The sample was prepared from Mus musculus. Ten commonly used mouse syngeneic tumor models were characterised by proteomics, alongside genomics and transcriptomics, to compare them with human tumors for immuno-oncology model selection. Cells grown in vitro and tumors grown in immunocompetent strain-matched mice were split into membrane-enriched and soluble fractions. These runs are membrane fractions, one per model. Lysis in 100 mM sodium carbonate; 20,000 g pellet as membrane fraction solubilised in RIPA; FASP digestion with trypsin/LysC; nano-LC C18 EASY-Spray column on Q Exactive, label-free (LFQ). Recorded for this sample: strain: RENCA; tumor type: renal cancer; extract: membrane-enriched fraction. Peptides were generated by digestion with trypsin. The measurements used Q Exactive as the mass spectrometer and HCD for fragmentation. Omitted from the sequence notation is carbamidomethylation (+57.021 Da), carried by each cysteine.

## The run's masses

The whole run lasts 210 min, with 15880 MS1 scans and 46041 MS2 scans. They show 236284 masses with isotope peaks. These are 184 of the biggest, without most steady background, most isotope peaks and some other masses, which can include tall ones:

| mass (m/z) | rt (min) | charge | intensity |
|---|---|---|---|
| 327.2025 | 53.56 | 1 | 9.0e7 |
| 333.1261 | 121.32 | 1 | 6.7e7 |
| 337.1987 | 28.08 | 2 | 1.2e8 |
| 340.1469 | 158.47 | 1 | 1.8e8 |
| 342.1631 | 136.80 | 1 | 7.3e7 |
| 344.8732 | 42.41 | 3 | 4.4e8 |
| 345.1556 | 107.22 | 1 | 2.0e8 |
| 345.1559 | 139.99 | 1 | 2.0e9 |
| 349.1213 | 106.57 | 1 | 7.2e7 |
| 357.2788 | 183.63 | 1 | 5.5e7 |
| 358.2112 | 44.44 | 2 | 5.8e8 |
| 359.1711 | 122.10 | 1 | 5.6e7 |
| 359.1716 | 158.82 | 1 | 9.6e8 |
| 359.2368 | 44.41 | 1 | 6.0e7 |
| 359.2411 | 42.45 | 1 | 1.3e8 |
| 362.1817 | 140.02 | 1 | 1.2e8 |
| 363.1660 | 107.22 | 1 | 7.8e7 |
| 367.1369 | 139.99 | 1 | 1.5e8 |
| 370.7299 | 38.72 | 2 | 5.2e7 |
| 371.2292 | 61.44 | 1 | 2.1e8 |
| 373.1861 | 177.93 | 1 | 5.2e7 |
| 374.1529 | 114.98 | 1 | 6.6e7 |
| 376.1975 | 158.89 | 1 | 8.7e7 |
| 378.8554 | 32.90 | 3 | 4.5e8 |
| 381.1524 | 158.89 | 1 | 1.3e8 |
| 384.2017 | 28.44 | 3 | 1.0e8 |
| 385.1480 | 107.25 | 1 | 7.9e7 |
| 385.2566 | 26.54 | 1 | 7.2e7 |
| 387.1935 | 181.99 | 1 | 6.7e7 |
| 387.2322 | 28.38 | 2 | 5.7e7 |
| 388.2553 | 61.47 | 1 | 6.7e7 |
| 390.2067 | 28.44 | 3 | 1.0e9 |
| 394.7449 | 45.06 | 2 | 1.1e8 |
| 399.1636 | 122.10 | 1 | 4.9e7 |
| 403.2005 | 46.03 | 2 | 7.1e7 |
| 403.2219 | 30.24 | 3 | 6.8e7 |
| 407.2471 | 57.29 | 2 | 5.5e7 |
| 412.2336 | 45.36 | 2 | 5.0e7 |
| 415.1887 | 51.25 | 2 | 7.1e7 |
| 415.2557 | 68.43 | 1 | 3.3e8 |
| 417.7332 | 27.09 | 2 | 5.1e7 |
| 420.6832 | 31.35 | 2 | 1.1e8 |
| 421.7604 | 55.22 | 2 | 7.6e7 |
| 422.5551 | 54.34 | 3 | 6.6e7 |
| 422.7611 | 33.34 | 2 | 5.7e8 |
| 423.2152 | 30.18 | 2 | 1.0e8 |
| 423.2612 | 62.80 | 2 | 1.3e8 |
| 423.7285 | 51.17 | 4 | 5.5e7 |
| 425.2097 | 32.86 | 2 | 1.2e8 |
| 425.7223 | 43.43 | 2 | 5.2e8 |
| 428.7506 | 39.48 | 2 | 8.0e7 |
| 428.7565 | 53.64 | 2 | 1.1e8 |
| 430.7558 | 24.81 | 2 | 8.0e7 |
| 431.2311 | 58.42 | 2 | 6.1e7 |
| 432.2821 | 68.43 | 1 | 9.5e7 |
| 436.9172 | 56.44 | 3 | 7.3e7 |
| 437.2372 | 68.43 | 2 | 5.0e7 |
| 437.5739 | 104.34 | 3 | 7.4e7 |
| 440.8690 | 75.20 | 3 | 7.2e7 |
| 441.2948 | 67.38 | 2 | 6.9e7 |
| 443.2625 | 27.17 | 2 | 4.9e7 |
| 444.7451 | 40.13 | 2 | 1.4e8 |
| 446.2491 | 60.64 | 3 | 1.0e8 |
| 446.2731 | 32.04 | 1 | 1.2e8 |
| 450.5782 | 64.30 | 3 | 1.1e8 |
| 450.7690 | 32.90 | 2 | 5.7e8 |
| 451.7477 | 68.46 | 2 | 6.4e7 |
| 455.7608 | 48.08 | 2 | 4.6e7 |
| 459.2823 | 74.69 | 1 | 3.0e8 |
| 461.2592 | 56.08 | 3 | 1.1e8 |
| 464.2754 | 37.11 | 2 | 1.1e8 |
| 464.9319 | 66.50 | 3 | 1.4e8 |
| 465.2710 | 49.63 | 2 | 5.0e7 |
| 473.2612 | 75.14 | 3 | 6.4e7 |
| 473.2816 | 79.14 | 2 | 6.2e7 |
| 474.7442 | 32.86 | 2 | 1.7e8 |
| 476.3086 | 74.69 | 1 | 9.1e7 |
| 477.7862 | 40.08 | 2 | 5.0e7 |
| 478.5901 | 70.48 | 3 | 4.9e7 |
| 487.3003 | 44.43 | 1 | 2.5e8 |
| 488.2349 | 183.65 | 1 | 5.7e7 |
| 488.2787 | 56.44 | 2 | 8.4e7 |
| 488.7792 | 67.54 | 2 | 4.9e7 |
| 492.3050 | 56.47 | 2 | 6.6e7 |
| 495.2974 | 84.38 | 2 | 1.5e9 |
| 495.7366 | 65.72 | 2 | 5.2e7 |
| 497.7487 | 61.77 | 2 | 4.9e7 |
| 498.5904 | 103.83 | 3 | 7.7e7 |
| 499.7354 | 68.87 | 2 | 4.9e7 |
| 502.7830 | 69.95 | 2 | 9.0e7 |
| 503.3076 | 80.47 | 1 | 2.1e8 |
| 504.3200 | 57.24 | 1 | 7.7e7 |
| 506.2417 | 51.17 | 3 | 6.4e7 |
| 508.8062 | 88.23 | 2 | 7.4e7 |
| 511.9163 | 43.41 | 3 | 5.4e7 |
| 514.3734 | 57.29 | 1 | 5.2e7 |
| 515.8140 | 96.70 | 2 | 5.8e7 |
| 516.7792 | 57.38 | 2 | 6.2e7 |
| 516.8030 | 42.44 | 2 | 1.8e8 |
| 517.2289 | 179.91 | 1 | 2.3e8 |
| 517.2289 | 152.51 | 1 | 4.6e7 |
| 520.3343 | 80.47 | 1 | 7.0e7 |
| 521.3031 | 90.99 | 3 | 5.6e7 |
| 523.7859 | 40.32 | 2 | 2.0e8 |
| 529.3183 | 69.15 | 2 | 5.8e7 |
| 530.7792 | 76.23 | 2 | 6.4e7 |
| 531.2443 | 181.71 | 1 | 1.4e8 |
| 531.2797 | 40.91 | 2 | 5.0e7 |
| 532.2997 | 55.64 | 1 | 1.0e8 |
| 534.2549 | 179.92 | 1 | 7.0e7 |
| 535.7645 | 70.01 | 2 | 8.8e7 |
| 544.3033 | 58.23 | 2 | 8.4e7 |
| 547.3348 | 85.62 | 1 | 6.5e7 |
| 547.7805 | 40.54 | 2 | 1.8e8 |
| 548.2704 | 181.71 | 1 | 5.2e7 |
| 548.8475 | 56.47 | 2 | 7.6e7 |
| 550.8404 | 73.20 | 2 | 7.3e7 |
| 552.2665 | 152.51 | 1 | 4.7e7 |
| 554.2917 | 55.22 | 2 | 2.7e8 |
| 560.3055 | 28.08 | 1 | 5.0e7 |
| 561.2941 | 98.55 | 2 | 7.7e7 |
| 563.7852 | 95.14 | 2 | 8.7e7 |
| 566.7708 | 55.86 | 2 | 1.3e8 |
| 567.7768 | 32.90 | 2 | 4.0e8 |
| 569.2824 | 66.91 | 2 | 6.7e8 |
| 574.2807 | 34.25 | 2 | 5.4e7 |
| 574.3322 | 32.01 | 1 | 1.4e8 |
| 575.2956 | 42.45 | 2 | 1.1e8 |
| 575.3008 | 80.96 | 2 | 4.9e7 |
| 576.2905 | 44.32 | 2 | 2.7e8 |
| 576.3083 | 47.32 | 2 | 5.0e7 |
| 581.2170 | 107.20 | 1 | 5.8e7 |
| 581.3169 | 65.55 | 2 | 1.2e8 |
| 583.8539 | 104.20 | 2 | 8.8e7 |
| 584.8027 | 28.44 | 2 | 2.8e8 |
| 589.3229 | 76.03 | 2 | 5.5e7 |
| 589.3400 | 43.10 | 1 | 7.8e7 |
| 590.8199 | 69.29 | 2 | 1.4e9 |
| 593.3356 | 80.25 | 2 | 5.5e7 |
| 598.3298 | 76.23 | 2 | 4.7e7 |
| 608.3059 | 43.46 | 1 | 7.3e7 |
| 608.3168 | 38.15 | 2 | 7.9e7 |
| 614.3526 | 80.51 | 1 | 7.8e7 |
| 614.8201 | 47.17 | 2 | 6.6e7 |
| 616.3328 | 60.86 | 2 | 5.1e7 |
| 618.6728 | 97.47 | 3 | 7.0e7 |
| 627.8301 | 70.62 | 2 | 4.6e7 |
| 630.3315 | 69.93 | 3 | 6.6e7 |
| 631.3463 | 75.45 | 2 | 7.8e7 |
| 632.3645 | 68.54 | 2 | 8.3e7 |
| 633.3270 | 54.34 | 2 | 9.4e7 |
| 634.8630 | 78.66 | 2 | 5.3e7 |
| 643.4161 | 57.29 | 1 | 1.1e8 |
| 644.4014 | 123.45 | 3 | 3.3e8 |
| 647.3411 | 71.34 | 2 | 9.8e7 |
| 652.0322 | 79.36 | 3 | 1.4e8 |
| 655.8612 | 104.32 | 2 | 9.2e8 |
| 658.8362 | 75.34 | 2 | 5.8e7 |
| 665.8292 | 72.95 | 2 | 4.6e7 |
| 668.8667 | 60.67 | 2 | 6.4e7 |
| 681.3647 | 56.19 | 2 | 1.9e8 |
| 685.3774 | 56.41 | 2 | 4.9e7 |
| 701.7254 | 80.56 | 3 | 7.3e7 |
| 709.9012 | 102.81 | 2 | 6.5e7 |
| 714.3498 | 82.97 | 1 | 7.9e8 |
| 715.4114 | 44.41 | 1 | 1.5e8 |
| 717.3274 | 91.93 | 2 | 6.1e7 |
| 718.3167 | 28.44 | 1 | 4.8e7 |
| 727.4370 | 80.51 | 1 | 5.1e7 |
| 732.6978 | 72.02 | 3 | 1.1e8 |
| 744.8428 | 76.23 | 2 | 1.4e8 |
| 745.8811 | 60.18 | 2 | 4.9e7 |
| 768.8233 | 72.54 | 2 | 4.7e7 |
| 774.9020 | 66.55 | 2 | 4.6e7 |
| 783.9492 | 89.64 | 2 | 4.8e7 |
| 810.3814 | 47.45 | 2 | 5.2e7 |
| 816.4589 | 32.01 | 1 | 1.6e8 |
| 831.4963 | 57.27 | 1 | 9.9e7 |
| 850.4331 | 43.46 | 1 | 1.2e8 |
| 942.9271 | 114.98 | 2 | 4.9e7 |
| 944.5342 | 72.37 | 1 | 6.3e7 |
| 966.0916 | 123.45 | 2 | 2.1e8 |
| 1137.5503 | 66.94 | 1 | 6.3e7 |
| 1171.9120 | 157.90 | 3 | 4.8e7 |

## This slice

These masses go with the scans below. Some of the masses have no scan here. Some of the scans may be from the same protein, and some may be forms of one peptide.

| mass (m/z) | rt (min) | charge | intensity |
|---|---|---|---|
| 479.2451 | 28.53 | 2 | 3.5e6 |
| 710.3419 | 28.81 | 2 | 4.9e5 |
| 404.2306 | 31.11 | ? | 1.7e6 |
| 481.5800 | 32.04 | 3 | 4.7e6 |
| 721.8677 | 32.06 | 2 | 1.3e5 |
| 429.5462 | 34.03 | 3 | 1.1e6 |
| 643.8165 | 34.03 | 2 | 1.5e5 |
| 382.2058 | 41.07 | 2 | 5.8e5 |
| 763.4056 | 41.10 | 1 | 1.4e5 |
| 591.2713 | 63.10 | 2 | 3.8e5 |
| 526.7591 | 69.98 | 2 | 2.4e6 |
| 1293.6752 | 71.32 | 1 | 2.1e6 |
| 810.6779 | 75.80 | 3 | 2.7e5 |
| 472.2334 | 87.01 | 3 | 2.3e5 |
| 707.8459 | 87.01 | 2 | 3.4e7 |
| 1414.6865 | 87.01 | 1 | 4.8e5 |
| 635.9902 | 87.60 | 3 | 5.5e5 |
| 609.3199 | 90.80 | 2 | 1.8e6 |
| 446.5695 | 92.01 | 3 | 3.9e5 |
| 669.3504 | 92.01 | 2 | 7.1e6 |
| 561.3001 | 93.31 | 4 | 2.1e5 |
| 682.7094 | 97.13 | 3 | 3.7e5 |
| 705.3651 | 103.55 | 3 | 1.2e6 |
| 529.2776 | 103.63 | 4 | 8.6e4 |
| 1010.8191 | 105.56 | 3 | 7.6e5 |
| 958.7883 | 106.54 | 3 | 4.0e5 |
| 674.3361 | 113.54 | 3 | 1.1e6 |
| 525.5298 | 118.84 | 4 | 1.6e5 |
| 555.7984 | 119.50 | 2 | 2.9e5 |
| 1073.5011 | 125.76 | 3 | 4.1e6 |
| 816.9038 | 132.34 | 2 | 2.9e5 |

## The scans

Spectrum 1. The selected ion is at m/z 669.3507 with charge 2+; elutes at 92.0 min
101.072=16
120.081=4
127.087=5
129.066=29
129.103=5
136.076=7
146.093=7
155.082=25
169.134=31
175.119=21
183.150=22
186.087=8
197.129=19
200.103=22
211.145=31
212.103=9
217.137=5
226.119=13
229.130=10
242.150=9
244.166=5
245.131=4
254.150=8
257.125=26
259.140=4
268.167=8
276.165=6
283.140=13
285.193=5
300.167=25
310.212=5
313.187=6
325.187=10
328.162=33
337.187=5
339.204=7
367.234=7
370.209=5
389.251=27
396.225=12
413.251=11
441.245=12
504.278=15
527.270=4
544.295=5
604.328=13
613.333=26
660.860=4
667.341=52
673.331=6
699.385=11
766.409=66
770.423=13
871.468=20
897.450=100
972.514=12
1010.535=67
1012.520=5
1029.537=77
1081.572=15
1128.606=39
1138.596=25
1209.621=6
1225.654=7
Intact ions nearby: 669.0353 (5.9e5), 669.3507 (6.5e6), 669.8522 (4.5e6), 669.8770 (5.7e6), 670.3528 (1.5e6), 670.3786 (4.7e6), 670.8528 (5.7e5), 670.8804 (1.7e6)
Shortlist:
1. GAAGALMVYDITR | 99%
Source protein: Ras-related protein Rab-14 (Rab14, Q91V41)
Marked peaks: 897.450 is y7, 1010.535 is y8, 766.409 is y6, 667.341 is y5, 328.162 is b5, 129.066 is b2, 389.251 is y3, 257.125 is b4, 300.167 is a5, 1138.596 is y10, 200.103 is b3, 175.119 is y1, 101.072 is a2, 1081.572 is y9, 504.278 is y4, 441.245 is b6, 413.251 is a6, 229.130 is a4, 242.150 is int GAL, 136.076 is Y immonium, 276.165 is y2, 313.187 is int AGAL, 1209.621 is y11, 217.137 is int LM-CO, 259.140 is y2-NH3, 245.131 is int LM
Looks chimeric with: LPVGTTATLYFR, charge 2, m/z 669.88; its peaks: 211.145 is b2, 310.212 is b3, 367.234 is b4, 699.385 is y5, 770.423 is y6, 871.468 is y7, 972.514 is y8, 1029.537 is y9, 1128.606 is y10, 1225.654 is y11

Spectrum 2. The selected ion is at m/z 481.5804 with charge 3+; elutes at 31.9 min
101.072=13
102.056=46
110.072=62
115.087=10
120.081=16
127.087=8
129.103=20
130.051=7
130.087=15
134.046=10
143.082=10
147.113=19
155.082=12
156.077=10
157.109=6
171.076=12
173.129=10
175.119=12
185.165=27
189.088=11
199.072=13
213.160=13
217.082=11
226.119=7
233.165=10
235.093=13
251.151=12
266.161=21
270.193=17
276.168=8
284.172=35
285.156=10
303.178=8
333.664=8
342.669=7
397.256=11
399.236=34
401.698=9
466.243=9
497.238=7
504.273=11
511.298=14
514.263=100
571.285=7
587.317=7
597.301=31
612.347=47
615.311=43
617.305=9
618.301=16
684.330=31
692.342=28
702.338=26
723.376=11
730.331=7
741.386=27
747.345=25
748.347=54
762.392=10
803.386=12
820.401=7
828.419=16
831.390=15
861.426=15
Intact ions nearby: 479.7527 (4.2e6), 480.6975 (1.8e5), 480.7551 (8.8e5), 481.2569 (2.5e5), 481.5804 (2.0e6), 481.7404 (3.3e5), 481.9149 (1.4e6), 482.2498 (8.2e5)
Shortlist:
1. RLEDTSETNLHK | 99%
Source protein: Ubiquinol-cytochrome c reductase complex assembly factor 5 (Uqcc5, Q8C1Q6)
Marked peaks: 514.263 is b4, 110.072 is H immonium, 612.347 is y5, 102.056 is E immonium, 615.311 is b5, 284.172 is y2, 399.236 is b3, 597.301 is b5-H2O, 684.330 is b6-H2O, 741.386 is y6, 702.338 is b6, 266.161 is y2-H2O, 129.103 is y1-H2O, 147.113 is y1, 270.193 is b2, 828.419 is y7, 130.087 is y1-NH3, 831.390 is b7, 511.298 is y4, 199.072 is int DT-H2O, 171.076 is int TS-H2O, 251.151 is int LH, 803.386 is a7, 217.082 is int DT, 397.256 is y3, 723.376 is y6-H2O, 189.088 is int TS, 466.243 is int TNLH, 127.087 is b2-NH3^2, 571.285 is b10-H2O^2, 342.669 is b6-H2O^2, 587.317 is a5, 497.238 is b4-NH3

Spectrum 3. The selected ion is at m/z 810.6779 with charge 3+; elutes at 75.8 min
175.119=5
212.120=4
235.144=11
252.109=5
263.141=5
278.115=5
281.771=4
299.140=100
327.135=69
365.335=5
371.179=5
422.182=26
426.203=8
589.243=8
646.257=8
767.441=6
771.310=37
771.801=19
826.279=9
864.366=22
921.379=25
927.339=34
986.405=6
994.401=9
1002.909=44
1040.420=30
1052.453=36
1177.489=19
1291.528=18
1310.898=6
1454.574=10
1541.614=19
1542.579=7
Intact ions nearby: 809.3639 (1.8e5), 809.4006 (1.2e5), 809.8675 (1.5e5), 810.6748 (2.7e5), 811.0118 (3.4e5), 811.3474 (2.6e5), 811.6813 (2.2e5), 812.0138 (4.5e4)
Shortlist:
1. YYVYNSVSYNHLTCEDSCR | 99%
Source protein: Acid sphingomyelinase-like phosphodiesterase 3b (Smpdl3b, P58242)
Marked peaks: 299.140 is a2, 327.135 is b2, 1002.909 is y16^2, 771.310 is y12^2, 1052.453 is y17^2, 927.339 is y7, 1040.420 is y8, 422.182 is y3, 921.379 is y15^2, 864.366 is y14^2, 1177.489 is y9, 1541.614 is y12, 1291.528 is y10, 235.144 is int YV-CO, 1454.574 is y11, 826.279 is y6, 994.401 is y16-NH3^2, 589.243 is y9^2, 646.257 is y10^2, 426.203 is b3, 175.119 is y1, 278.115 is int YN, 252.109 is int NH, 263.141 is int YV

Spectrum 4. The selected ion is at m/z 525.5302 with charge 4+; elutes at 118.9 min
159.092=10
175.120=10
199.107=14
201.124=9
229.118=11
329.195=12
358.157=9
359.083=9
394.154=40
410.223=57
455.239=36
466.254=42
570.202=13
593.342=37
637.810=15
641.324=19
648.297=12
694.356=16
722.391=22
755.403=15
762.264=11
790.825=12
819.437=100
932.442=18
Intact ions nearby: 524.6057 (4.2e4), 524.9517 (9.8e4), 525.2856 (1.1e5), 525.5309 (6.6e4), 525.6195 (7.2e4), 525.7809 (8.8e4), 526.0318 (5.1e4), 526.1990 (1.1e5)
Shortlist:
1. IDEVAALIAATVHDVDHPGR | 80%
2. LDEVAALIAATVHDVDHPGR | 10%
Leucine and isoleucine cannot be told apart here.
Source protein: High affinity cAMP-specific and IBMX-insensitive 3',5'-cyclic phosphodiesterase 8A (Pde8a, O88502) (or a close relative)
Marked peaks (best match): 466.254 is y4, 932.442 is y8, 694.356 is y13^2, 637.810 is y12^2, 329.195 is y3, 229.118 is b2, 175.120 is y1, 201.124 is a2, 358.157 is b3

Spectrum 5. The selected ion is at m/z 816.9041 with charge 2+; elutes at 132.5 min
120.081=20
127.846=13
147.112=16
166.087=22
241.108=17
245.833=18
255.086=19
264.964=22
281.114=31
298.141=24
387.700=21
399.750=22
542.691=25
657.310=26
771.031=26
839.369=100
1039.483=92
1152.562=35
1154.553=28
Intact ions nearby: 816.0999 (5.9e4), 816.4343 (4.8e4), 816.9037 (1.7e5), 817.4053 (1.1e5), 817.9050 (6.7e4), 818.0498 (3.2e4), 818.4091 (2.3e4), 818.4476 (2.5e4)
Shortlist:
1. YRADFADISILSDF | 90%
Source protein: Heme transporter HRG1 (Slc48a1, Q9D8M3)
Marked peaks: 839.369 is b7, 1039.483 is b9, 1152.562 is b10, 281.114 is y2, 166.087 is y1, 120.081 is F immonium

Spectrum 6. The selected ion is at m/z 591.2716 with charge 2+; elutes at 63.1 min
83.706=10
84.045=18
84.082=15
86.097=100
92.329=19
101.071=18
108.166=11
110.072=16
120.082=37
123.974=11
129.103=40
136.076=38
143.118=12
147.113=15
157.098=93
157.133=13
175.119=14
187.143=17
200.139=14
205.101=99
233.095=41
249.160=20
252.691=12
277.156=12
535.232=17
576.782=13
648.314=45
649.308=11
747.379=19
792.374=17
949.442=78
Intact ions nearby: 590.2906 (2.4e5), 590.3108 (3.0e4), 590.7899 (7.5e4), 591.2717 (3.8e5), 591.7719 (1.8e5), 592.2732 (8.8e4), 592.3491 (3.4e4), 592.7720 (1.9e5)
Shortlist:
1. TMSDVLCAER | 99%
Source protein: Piezo-type mechanosensitive ion channel component 1 (Piezo1, E2JF22)
Marked peaks: 86.097 is L/I immonium, 205.101 is a2, 949.442 is y8, 648.314 is y5, 233.095 is b2, 747.379 is y6, 84.045 is E-H2O immonium, 535.232 is y4, 175.119 is y1

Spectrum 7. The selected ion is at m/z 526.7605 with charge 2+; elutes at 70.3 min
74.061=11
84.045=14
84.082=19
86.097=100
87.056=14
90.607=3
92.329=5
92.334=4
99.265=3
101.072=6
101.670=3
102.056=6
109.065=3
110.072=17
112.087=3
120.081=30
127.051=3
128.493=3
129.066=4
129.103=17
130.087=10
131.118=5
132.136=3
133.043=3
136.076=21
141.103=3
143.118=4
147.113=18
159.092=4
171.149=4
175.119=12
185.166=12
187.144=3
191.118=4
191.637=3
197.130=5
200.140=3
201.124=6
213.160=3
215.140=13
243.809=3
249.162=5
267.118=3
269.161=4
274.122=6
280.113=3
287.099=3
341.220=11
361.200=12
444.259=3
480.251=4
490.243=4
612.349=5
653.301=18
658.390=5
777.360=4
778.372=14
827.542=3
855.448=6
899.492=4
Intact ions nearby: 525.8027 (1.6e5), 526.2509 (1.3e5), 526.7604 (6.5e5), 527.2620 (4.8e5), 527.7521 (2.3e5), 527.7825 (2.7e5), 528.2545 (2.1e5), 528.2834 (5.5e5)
Shortlist: no peptide assigned

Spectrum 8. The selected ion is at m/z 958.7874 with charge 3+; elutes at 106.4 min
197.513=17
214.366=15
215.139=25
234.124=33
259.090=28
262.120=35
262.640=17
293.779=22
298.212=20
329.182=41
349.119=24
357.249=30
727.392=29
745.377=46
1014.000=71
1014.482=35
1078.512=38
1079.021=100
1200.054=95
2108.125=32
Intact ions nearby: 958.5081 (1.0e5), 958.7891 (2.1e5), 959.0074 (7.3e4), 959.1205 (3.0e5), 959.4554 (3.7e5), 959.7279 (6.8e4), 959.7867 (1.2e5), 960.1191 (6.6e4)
Shortlist:
1. TLNFNEEGDAEEAMVDNWRPAQPLK | 90%
Source protein: Carbonic anhydrase 2 (Ca2, P00920)
Marked peaks: 1200.054 is y21^2, 1014.000 is y18^2, 329.182 is b3, 1078.512 is y19^2, 357.249 is y3, 215.139 is b2

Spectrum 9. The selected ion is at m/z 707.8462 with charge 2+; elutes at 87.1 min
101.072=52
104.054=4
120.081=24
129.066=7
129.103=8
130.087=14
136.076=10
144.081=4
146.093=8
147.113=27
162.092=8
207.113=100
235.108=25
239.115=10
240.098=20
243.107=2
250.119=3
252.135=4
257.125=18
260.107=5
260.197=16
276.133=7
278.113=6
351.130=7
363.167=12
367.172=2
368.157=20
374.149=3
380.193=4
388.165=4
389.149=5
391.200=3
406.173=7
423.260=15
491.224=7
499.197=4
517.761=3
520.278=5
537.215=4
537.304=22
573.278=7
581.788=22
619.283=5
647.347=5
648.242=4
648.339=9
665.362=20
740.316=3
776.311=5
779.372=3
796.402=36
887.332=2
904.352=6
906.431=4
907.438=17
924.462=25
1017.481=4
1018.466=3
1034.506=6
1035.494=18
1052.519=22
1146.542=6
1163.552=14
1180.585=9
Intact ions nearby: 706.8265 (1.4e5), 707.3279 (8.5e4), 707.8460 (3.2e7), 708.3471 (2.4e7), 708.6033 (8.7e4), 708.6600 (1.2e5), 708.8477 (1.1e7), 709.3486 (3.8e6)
Shortlist:
1. SFQQQMQNYLK | 99%
Source protein: CD63 antigen (Cd63, P41731)
Marked peaks: 207.113 is a2, 101.072 is Q immonium, 796.402 is y6, 147.113 is y1, 235.108 is b2, 924.462 is y7, 120.081 is F immonium, 537.304 is y4, 1052.519 is y8, 665.362 is y5, 1035.494 is y8-NH3, 257.125 is int QQ, 907.438 is y7-NH3, 260.197 is y2, 423.260 is y3, 130.087 is y1-NH3, 1163.552 is y9-NH3, 363.167 is b3, 136.076 is Y immonium, 1180.585 is y9, 648.339 is y5-NH3, 129.103 is y1-H2O, 406.173 is int QNY, 276.133 is int FQ, 491.224 is b4, 278.113 is int NY, 619.283 is b5, 520.278 is y4-NH3, 260.107 is int QM, 537.215 is int MQNY, 388.165 is int QQM, 104.054 is M immonium, 250.119 is int NY-CO, 779.372 is y6-NH3, 391.200 is int NYL, 374.149 is int MQN, 243.107 is int QN

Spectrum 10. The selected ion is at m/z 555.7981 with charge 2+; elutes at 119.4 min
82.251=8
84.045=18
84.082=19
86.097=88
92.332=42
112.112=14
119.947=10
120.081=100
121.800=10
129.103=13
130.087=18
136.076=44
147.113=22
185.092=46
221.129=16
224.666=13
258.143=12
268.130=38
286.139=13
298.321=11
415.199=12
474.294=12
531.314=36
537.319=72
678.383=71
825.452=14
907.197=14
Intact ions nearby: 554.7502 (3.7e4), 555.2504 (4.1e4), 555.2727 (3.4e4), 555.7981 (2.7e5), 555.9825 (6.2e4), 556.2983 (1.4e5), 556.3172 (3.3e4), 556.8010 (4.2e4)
Shortlist:
1. [Acetyl]-AATFFGEVVK | 99%
Source protein: Proteasome assembly chaperone 1 (Psmg1, Q9JK23)
Marked peaks: 120.081 is F immonium, 678.383 is y6, 185.092 is b2, 268.130 is b3-H2O, 531.314 is y5, 147.113 is y1, 84.082 is K-NH3 immonium, 84.045 is E-H2O immonium, 130.087 is y1-NH3, 825.452 is y7, 129.103 is y1-H2O, 286.139 is b3, 258.143 is a3, 474.294 is y4, 415.199 is b4-H2O

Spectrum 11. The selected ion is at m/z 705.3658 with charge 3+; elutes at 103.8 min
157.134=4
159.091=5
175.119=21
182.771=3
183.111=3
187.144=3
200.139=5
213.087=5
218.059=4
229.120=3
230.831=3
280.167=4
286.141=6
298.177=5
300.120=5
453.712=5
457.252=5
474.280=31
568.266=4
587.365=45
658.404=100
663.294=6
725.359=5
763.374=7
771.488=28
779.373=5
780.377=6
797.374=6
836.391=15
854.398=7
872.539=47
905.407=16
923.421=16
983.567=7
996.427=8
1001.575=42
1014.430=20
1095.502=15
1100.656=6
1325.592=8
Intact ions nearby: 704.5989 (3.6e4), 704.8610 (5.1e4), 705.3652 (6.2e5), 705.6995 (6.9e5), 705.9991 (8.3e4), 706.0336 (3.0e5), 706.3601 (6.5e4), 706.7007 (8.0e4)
Shortlist:
1. ESTIHTQGCVETIAIWLR | 99%
Source protein: CD63 antigen (Cd63, P41731)
Marked peaks: 658.404 is y5, 872.539 is y7, 587.365 is y4, 1001.575 is y8, 474.280 is y3, 771.488 is y6, 175.119 is y1, 1014.430 is b9, 1095.502 is b10-H2O, 836.391 is b8-H2O, 1325.592 is b12-H2O, 996.427 is b9-H2O, 854.398 is b8, 983.567 is y8-H2O, 797.374 is b7, 1100.656 is y9, 663.294 is b12-H2O^2, 159.091 is W immonium, 779.373 is b7-H2O, 300.120 is b3-H2O, 457.252 is y3-NH3, 218.059 is int GC, 568.266 is b5, 229.120 is int VE

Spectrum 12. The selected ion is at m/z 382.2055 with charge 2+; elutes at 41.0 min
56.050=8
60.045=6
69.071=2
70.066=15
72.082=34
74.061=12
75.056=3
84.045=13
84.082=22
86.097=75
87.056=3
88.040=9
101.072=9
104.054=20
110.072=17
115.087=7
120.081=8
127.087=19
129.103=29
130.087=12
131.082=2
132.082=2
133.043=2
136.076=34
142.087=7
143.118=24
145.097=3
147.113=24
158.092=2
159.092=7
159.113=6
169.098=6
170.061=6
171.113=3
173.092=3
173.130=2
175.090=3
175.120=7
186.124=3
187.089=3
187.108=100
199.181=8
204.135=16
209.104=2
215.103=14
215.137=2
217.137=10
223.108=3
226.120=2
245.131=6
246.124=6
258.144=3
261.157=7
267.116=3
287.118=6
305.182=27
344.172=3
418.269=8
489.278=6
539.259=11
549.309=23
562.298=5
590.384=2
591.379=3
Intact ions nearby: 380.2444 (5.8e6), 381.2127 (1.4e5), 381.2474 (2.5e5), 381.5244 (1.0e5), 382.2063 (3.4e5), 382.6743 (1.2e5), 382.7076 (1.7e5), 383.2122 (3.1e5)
Shortlist:
1. DVMITGK | 98%
Source protein: Plexin-B2 (Plxnb2, B2RXS4)
Marked peaks: 187.108 is a2, 86.097 is L/I immonium, 72.082 is V immonium, 129.103 is y1-H2O, 305.182 is y3, 147.113 is y1, 549.309 is y5, 84.082 is K-NH3 immonium, 104.054 is M immonium, 204.135 is y2, 215.103 is b2, 74.061 is T immonium, 130.087 is y1-NH3, 217.137 is int MI-CO, 88.040 is a1, 418.269 is y4, 245.131 is int MI, 186.124 is y2-H2O, 215.137 is int IT

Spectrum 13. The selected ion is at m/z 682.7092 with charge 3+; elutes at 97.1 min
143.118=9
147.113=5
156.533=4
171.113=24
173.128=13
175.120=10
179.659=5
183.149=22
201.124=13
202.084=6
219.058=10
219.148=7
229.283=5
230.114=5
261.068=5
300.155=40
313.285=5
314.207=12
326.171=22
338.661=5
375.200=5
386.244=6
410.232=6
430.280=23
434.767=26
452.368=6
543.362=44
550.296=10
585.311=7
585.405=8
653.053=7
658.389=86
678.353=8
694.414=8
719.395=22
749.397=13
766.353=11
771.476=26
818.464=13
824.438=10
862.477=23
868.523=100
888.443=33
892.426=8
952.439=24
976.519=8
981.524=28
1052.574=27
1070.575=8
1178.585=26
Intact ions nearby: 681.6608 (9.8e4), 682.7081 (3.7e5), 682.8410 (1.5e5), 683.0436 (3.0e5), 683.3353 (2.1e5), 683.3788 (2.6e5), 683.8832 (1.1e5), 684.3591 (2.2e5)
Shortlist:
1. VAEIHQALNSDPIDLAALR | 99%
Source protein: TBC1 domain family member 20 (Tbc1d20, Q9D9I4)
Marked peaks: 868.523 is y8, 658.389 is y6, 543.362 is y5, 300.155 is b3, 1052.574 is y10-H2O, 434.767 is y8^2, 1178.585 is b11, 771.476 is y7, 171.113 is b2, 430.280 is y4, 862.477 is b8, 326.171 is int DPI, 749.397 is b7, 175.120 is y1, 550.296 is b5, 143.118 is a2, 1070.575 is y10, 976.519 is b9, 678.353 is b6, 386.244 is y7^2, 202.084 is int NS, 375.200 is b7^2
Looks chimeric with: SLIAYVGDSTVLK, charge 2, m/z 683.39; its peaks: 147.113 is y1, 201.124 is b2, 314.207 is b3, 719.395 is y7, 818.464 is y8, 981.524 is y9

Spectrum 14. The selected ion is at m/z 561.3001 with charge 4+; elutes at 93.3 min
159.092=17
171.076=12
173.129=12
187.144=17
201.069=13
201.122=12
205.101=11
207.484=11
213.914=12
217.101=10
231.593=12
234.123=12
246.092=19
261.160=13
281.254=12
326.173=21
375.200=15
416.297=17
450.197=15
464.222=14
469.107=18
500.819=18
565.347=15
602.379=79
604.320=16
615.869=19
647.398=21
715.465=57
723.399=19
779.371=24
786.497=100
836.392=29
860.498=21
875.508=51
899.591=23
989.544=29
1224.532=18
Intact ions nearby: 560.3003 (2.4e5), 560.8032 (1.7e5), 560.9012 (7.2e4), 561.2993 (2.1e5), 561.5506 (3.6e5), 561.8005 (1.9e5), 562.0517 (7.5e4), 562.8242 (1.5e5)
Compared with scan 11, this peptide measures about 128.10 Da heavier. Shifted by that mass: scan 11's y3 to 602.379 (y4 here), y4 to 715.465 (y5 here), y5 to 786.497 (y6 here), y6 to 899.591 (y7 here).
Shortlist:
1. ESTIHTQGCVETIAIWLRK | 90%
Source protein: CD63 antigen (Cd63, P41731)
Marked peaks: 786.497 is y6, 602.379 is y4, 715.465 is y5, 836.392 is b8-H2O, 779.371 is b7-H2O, 899.591 is y7, 723.399 is y12^2, 1224.532 is b11-H2O, 500.819 is y8^2, 159.092 is W immonium, 416.297 is y3, 565.347 is y9^2

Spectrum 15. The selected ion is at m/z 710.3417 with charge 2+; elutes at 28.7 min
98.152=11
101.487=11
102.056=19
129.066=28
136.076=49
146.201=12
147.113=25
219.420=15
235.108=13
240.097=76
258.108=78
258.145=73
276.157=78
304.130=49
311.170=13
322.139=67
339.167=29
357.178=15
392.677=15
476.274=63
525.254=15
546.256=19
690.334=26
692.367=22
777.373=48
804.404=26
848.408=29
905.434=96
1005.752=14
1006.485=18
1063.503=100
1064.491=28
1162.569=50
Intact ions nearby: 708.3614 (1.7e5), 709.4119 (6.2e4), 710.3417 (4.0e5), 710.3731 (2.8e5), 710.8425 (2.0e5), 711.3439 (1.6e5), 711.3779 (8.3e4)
Shortlist:
1. EQVGTGASGEQAGTK | 99%
Source protein: Piezo-type mechanosensitive ion channel component 1 (Piezo1, E2JF22)
Marked peaks: 1063.503 is y12, 905.434 is y10, 258.108 is b2, 240.097 is b2-H2O, 258.145 is int VGT, 1162.569 is y13, 777.373 is y8, 848.408 is y9, 339.167 is b3-H2O, 129.066 is int GA, 690.334 is y7, 147.113 is y1, 102.056 is a1, 1006.485 is y11, 357.178 is b3

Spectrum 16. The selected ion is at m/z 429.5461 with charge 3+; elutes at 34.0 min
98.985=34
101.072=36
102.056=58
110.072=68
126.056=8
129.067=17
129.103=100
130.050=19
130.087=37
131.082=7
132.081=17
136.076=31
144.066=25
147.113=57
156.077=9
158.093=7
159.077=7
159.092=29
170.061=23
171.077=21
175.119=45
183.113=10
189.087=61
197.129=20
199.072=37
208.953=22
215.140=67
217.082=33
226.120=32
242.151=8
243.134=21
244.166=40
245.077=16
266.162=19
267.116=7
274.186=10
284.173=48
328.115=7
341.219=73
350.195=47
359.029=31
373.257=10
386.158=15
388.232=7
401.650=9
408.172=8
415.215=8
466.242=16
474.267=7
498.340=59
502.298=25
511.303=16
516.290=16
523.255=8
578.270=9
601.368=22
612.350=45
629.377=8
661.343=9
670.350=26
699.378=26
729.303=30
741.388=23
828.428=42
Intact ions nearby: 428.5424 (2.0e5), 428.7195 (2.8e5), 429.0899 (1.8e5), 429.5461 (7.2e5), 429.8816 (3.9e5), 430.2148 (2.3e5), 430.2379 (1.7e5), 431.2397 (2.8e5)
Compared with scan 2, the neutral mass is about 156.10 Da lighter. Shared peaks include that scan's y1, y2, y4, y5, y6 and y7. Moved by the same mass: scan 2's b3 to 243.134 (b2 here).
Shortlist:
1. LEDTSETNLHK | 99%
Source protein: Ubiquinol-cytochrome c reductase complex assembly factor 5 (Uqcc5, Q8C1Q6)
Marked peaks: 129.103 is y1-H2O, 110.072 is H immonium, 215.140 is a2, 102.056 is E immonium, 147.113 is y1, 284.173 is y2, 612.350 is y5, 828.428 is y7, 130.087 is y1-NH3, 741.388 is y6, 243.134 is b2, 266.162 is y2-H2O, 466.242 is int TNLH, 511.303 is y4, 578.270 is y10-H2O^2

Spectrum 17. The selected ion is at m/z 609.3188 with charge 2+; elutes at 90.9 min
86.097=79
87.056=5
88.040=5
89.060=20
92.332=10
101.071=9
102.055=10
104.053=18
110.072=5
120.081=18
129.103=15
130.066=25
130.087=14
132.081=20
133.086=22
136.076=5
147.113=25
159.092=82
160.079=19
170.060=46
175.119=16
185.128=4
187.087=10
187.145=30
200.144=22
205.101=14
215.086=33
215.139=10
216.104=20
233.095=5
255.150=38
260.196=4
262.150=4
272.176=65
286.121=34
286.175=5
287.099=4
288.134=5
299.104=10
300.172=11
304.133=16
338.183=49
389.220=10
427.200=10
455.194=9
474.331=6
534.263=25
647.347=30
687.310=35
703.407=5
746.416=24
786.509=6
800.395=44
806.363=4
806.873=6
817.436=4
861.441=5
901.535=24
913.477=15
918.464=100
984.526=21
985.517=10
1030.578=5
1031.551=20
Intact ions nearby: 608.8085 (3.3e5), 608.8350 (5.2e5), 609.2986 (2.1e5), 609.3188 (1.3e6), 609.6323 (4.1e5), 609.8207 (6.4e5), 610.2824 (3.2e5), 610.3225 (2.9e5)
Shortlist:
1. WLGDVLSNASR | 99%
Source protein: Acid sphingomyelinase-like phosphodiesterase 3b (Smpdl3b, P58242)
Marked peaks: 918.464 is y9, 159.092 is W immonium, 86.097 is L/I immonium, 272.176 is a2, 647.347 is y6, 534.263 is y5, 746.416 is y7, 1031.551 is y10, 175.119 is y1, 300.172 is b2, 861.441 is y8, 88.040 is D immonium, 87.056 is N immonium, 262.150 is y2

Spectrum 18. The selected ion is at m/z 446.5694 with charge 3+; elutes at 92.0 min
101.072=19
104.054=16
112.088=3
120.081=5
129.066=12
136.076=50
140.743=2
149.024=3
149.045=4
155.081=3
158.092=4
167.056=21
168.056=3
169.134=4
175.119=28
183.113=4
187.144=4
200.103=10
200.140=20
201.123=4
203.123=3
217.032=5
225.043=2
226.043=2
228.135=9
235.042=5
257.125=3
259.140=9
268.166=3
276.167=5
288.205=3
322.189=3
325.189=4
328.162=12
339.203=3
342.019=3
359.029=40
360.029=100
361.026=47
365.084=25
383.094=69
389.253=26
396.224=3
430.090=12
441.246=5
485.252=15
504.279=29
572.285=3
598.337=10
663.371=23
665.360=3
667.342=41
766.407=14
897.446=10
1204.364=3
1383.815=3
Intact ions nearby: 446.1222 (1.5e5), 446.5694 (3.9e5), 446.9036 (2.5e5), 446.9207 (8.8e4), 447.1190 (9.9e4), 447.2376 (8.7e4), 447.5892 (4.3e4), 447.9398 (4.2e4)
Same neutral mass as scan 1, in a different charge state and at about the same time. The peaks in common include scan 1's b6, y1, y2, y3, y4, y5, y6 and y7.
Shortlist:
1. GAAGALMVYDITR | 99%
Source protein: Ras-related protein Rab-14 (Rab14, Q91V41)
Marked peaks: 136.076 is Y immonium, 667.342 is y5, 504.279 is y4, 175.119 is y1, 389.253 is y3, 101.072 is a2, 104.054 is M immonium, 766.407 is y6, 328.162 is b5, 129.066 is b2, 897.446 is y7, 200.103 is b3, 259.140 is y2-NH3, 441.246 is b6, 276.167 is y2, 158.092 is y1-NH3, 257.125 is b4, 572.285 is b7, 112.088 is R-NH3 immonium

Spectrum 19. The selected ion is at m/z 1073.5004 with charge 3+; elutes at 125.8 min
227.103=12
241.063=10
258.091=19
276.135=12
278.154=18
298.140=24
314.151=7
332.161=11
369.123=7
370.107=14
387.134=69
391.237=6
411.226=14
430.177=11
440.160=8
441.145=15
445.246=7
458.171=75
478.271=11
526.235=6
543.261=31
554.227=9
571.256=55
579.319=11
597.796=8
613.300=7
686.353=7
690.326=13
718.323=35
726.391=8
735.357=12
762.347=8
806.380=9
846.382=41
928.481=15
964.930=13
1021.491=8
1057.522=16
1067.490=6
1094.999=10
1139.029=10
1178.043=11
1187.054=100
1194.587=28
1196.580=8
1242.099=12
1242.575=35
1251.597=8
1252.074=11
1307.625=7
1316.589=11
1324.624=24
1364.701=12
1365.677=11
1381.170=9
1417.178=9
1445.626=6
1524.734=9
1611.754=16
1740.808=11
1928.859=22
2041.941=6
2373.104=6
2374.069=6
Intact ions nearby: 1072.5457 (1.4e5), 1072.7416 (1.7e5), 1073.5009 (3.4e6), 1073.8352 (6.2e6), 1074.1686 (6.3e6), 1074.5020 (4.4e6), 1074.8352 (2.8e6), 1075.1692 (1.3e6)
Shortlist:
1. CPEALFQPSFLGMESCGIHETTFTSIMK | 75%
Marked peaks: 1187.054 is y21^2, 458.171 is b4, 387.134 is b3, 571.256 is b5, 846.382 is b7, 1242.575 is y22-NH3^2, 718.323 is b6, 543.261 is a5, 1194.587 is y10, 298.140 is int PEA, 1324.624 is y23^2, 1928.859 is y17, 258.091 is b2, 278.154 is y2, 1057.522 is y9, 1611.754 is y14, 928.481 is y8, 411.226 is int PEAL, 964.930 is y17^2, 690.326 is a6, 276.135 is int FQ, 227.103 is int PE, 1364.701 is y12, 430.177 is a4, 332.161 is int PSF, 478.271 is y4, 1178.043 is y21-H2O^2, 1740.808 is y15, 579.319 is y5, 1094.999 is y19^2, 1381.170 is y24^2, 1524.734 is y13, 806.380 is y14^2, 597.796 is y10^2, 726.391 is y6, 440.160 is b4-H2O, 686.353 is int PEALFQ, 314.151 is int PSF-H2O, 369.123 is b3-H2O, 445.246 is int PSFL, 2041.941 is y18, 1067.490 is precursor-H2O^3, 2373.104 is y21, 391.237 is y3

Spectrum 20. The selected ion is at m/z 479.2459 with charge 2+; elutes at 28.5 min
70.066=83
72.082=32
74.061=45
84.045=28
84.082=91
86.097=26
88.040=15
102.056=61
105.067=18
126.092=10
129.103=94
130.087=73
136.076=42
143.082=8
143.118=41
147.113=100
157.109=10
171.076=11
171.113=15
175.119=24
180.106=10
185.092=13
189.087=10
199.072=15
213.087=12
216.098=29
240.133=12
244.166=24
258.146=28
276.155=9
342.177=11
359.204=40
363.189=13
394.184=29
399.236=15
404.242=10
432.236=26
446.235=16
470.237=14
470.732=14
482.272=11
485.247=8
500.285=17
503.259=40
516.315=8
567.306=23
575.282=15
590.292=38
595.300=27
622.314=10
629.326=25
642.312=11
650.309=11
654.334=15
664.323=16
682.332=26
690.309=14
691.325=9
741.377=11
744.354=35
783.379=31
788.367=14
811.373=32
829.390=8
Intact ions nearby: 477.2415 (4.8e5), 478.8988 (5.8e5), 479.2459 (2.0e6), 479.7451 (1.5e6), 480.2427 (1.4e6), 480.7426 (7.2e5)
Shortlist:
1. RGAFYSEK | 99%
Source protein: Acid sphingomyelinase-like phosphodiesterase 3b (Smpdl3b, P58242)
Marked peaks: 147.113 is y1, 129.103 is y1-H2O, 84.082 is K-NH3 immonium, 130.087 is y1-NH3, 102.056 is E immonium, 136.076 is Y immonium, 744.354 is y6, 811.373 is b7, 783.379 is a7, 84.045 is E-H2O immonium, 258.146 is y2-H2O, 595.300 is b5, 432.236 is b4, 682.332 is b6, 567.306 is a5, 664.323 is b6-H2O, 654.334 is a6, 470.237 is precursor-H2O^2, 470.732 is precursor-NH3^2, 363.189 is y3, 404.242 is a4, 276.155 is y2

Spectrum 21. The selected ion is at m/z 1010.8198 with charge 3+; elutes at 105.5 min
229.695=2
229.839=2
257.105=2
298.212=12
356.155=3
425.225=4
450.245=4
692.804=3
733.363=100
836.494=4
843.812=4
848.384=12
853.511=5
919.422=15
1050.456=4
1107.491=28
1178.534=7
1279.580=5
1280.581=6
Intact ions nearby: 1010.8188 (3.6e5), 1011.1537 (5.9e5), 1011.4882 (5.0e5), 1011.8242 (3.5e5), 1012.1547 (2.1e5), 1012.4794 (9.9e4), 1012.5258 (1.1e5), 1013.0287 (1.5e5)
Shortlist:
1. VVVLNTNLYYSNNEQTAGMADPGEQFR | 90%
Source protein: Acid sphingomyelinase-like phosphodiesterase 3b (Smpdl3b, P58242)
Marked peaks: 733.363 is y6, 1107.491 is y10, 919.422 is y8, 848.384 is y7, 298.212 is b3, 1178.534 is y11, 1280.581 is y12 iso1, 853.511 is b8, 1279.580 is y12, 1050.456 is y9, 836.494 is b8-NH3, 450.245 is y3

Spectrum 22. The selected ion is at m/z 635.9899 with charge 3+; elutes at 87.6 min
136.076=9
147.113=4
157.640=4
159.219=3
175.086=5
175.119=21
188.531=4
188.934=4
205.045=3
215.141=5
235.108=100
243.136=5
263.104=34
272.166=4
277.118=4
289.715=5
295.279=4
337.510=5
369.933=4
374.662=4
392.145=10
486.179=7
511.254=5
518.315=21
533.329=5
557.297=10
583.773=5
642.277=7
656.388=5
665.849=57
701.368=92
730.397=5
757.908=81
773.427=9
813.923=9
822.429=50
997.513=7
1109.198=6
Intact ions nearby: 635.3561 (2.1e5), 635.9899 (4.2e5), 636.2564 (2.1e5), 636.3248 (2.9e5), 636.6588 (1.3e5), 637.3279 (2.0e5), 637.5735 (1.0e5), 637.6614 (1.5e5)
Shortlist:
1. DFELASTQQRPDMVLR | 90%
Source protein: TBC1 domain family member 20 (Tbc1d20, Q9D9I4)
Marked peaks: 235.108 is a2, 701.368 is y12^2, 757.908 is y13^2, 665.849 is y11^2, 822.429 is y14^2, 263.104 is b2, 518.315 is y4, 175.119 is y1, 392.145 is b3, 813.923 is y14-NH3^2, 997.513 is y8-NH3, 243.136 is int EL, 730.397 is y6, 215.141 is int EL-CO, 277.118 is int FE

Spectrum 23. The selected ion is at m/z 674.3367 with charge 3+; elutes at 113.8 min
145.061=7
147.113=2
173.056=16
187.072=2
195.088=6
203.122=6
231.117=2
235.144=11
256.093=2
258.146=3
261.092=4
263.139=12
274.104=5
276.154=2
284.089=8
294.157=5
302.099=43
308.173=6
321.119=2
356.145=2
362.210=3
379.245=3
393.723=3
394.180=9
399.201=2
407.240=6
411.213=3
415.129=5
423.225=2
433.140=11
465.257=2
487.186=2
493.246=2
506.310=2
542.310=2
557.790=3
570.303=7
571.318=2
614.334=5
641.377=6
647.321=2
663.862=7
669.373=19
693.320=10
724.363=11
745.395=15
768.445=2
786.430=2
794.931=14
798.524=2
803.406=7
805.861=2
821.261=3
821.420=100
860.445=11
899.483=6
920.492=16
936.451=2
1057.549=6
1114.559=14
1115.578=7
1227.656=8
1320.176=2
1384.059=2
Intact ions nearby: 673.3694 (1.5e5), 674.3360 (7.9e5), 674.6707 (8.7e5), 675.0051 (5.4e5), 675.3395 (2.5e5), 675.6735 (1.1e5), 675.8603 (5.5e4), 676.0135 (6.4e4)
Shortlist:
1. DGEMVYVIGHVPPGFFEK | 99%
Source protein: Acid sphingomyelinase-like phosphodiesterase 3b (Smpdl3b, P58242)
Marked peaks: 821.420 is y7, 302.099 is b3, 173.056 is b2, 920.492 is y8, 745.395 is y13^2, 1114.559 is y10, 794.931 is y14^2, 263.139 is int VY, 724.363 is y6, 860.445 is y15^2, 433.140 is b4, 235.144 is int VY-CO, 394.180 is int MVY, 1227.656 is y11, 284.089 is b3-H2O, 145.061 is a2, 803.406 is y7-H2O, 663.862 is y12^2, 308.173 is int IGH, 407.240 is int VIGH, 1057.549 is y9, 203.122 is int MV-CO, 195.088 is int GH, 294.157 is int GHV, 274.104 is a3, 614.334 is y11^2, 415.129 is b4-H2O, 261.092 is int EM, 362.210 is int VYV, 258.146 is y2-H2O, 557.790 is y10^2, 411.213 is y7^2, 231.117 is int MV, 187.072 is int GE, 147.113 is y1, 399.201 is int PPGF, 276.154 is y2, 423.225 is y3, 493.246 is int MVYV

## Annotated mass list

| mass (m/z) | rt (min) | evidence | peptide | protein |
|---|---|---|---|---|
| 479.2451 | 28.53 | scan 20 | RGAFYSEK | Smpdl3b |
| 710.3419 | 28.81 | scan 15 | EQVGTGASGEQAGTK | Piezo1 |
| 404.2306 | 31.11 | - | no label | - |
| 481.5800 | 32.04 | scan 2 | RLEDTSETNLHK | Uqcc5 |
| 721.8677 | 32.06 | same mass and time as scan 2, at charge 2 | RLEDTSETNLHK | Uqcc5 |
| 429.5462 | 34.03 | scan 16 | LEDTSETNLHK | Uqcc5 |
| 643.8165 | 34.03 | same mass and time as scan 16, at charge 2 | LEDTSETNLHK | Uqcc5 |
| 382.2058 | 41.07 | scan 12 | DVMITGK | Plxnb2 |
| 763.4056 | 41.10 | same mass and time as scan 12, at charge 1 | DVMITGK | Plxnb2 |
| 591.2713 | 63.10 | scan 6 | TMSDVLCAER | Piezo1 |
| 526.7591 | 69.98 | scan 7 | no label | - |
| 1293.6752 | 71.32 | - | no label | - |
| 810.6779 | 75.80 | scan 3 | YYVYNSVSYNHLTCEDSCR | Smpdl3b |
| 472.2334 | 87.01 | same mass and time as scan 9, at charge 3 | SFQQQMQNYLK | Cd63 |
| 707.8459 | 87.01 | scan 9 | SFQQQMQNYLK | Cd63 |
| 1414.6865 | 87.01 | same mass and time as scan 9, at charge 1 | SFQQQMQNYLK | Cd63 |
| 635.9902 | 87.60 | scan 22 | DFELASTQQRPDMVLR | Tbc1d20 |
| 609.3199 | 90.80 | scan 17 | WLGDVLSNASR | Smpdl3b |
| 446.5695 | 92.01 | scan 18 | GAAGALMVYDITR | Rab14 |
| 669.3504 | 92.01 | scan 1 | GAAGALMVYDITR | Rab14 |
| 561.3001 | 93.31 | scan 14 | ESTIHTQGCVETIAIWLRK | Cd63 |
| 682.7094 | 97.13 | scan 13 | VAEIHQALNSDPIDLAALR | Tbc1d20 |
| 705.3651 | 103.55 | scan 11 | ESTIHTQGCVETIAIWLR | Cd63 |
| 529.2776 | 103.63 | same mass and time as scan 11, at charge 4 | ESTIHTQGCVETIAIWLR | Cd63 |
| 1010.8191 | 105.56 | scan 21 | VVVLNTNLYYSNNEQTAGMADPGEQFR | Smpdl3b |
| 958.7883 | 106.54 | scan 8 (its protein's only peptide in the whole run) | TLNFNEEGDAEEAMVDNWRPAQPLK | Ca2 (rests on one peptide) |
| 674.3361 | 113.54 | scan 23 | DGEMVYVIGHVPPGFFEK | Smpdl3b |
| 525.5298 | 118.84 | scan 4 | IDEVAALIAATVHDVDHPGR (I or L uncertain) | Pde8a (or a close relative) |
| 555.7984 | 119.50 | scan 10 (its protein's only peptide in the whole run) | [Acetyl]-AATFFGEVVK | Psmg1 (rests on one peptide) |
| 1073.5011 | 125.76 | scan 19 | CPEALFQPSFLGMESCGIHETTFTSIMK (uncertain) | - |
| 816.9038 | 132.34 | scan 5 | YRADFADISILSDF | Slc48a1 |

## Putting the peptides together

- Scans 2 and 16: 2 peptides of Ubiquinol-cytochrome c reductase complex assembly factor 5 (Uqcc5, Q8C1Q6). These scans cover residues 66-77 of its 80 residues.
- Scans 3, 17, 20, 21 and 23: 5 peptides of Acid sphingomyelinase-like phosphodiesterase 3b (Smpdl3b, P58242). These scans cover residues 172-179, 189-244 and 392-410 of its 456 residues.
- Scans 6 and 15: 2 peptides of Piezo-type mechanosensitive ion channel component 1 (Piezo1, E2JF22). These scans cover residues 1529-1538 and 2408-2422 of its 2547 residues.
- Scans 9, 11 and 14: 3 peptides of CD63 antigen (Cd63, P41731). These scans cover residues 118-128 and 183-201 of its 238 residues.
- Scans 13 and 22: 2 peptides of TBC1 domain family member 20 (Tbc1d20, Q9D9I4). These scans cover residues 32-50 and 326-341 of its 402 residues.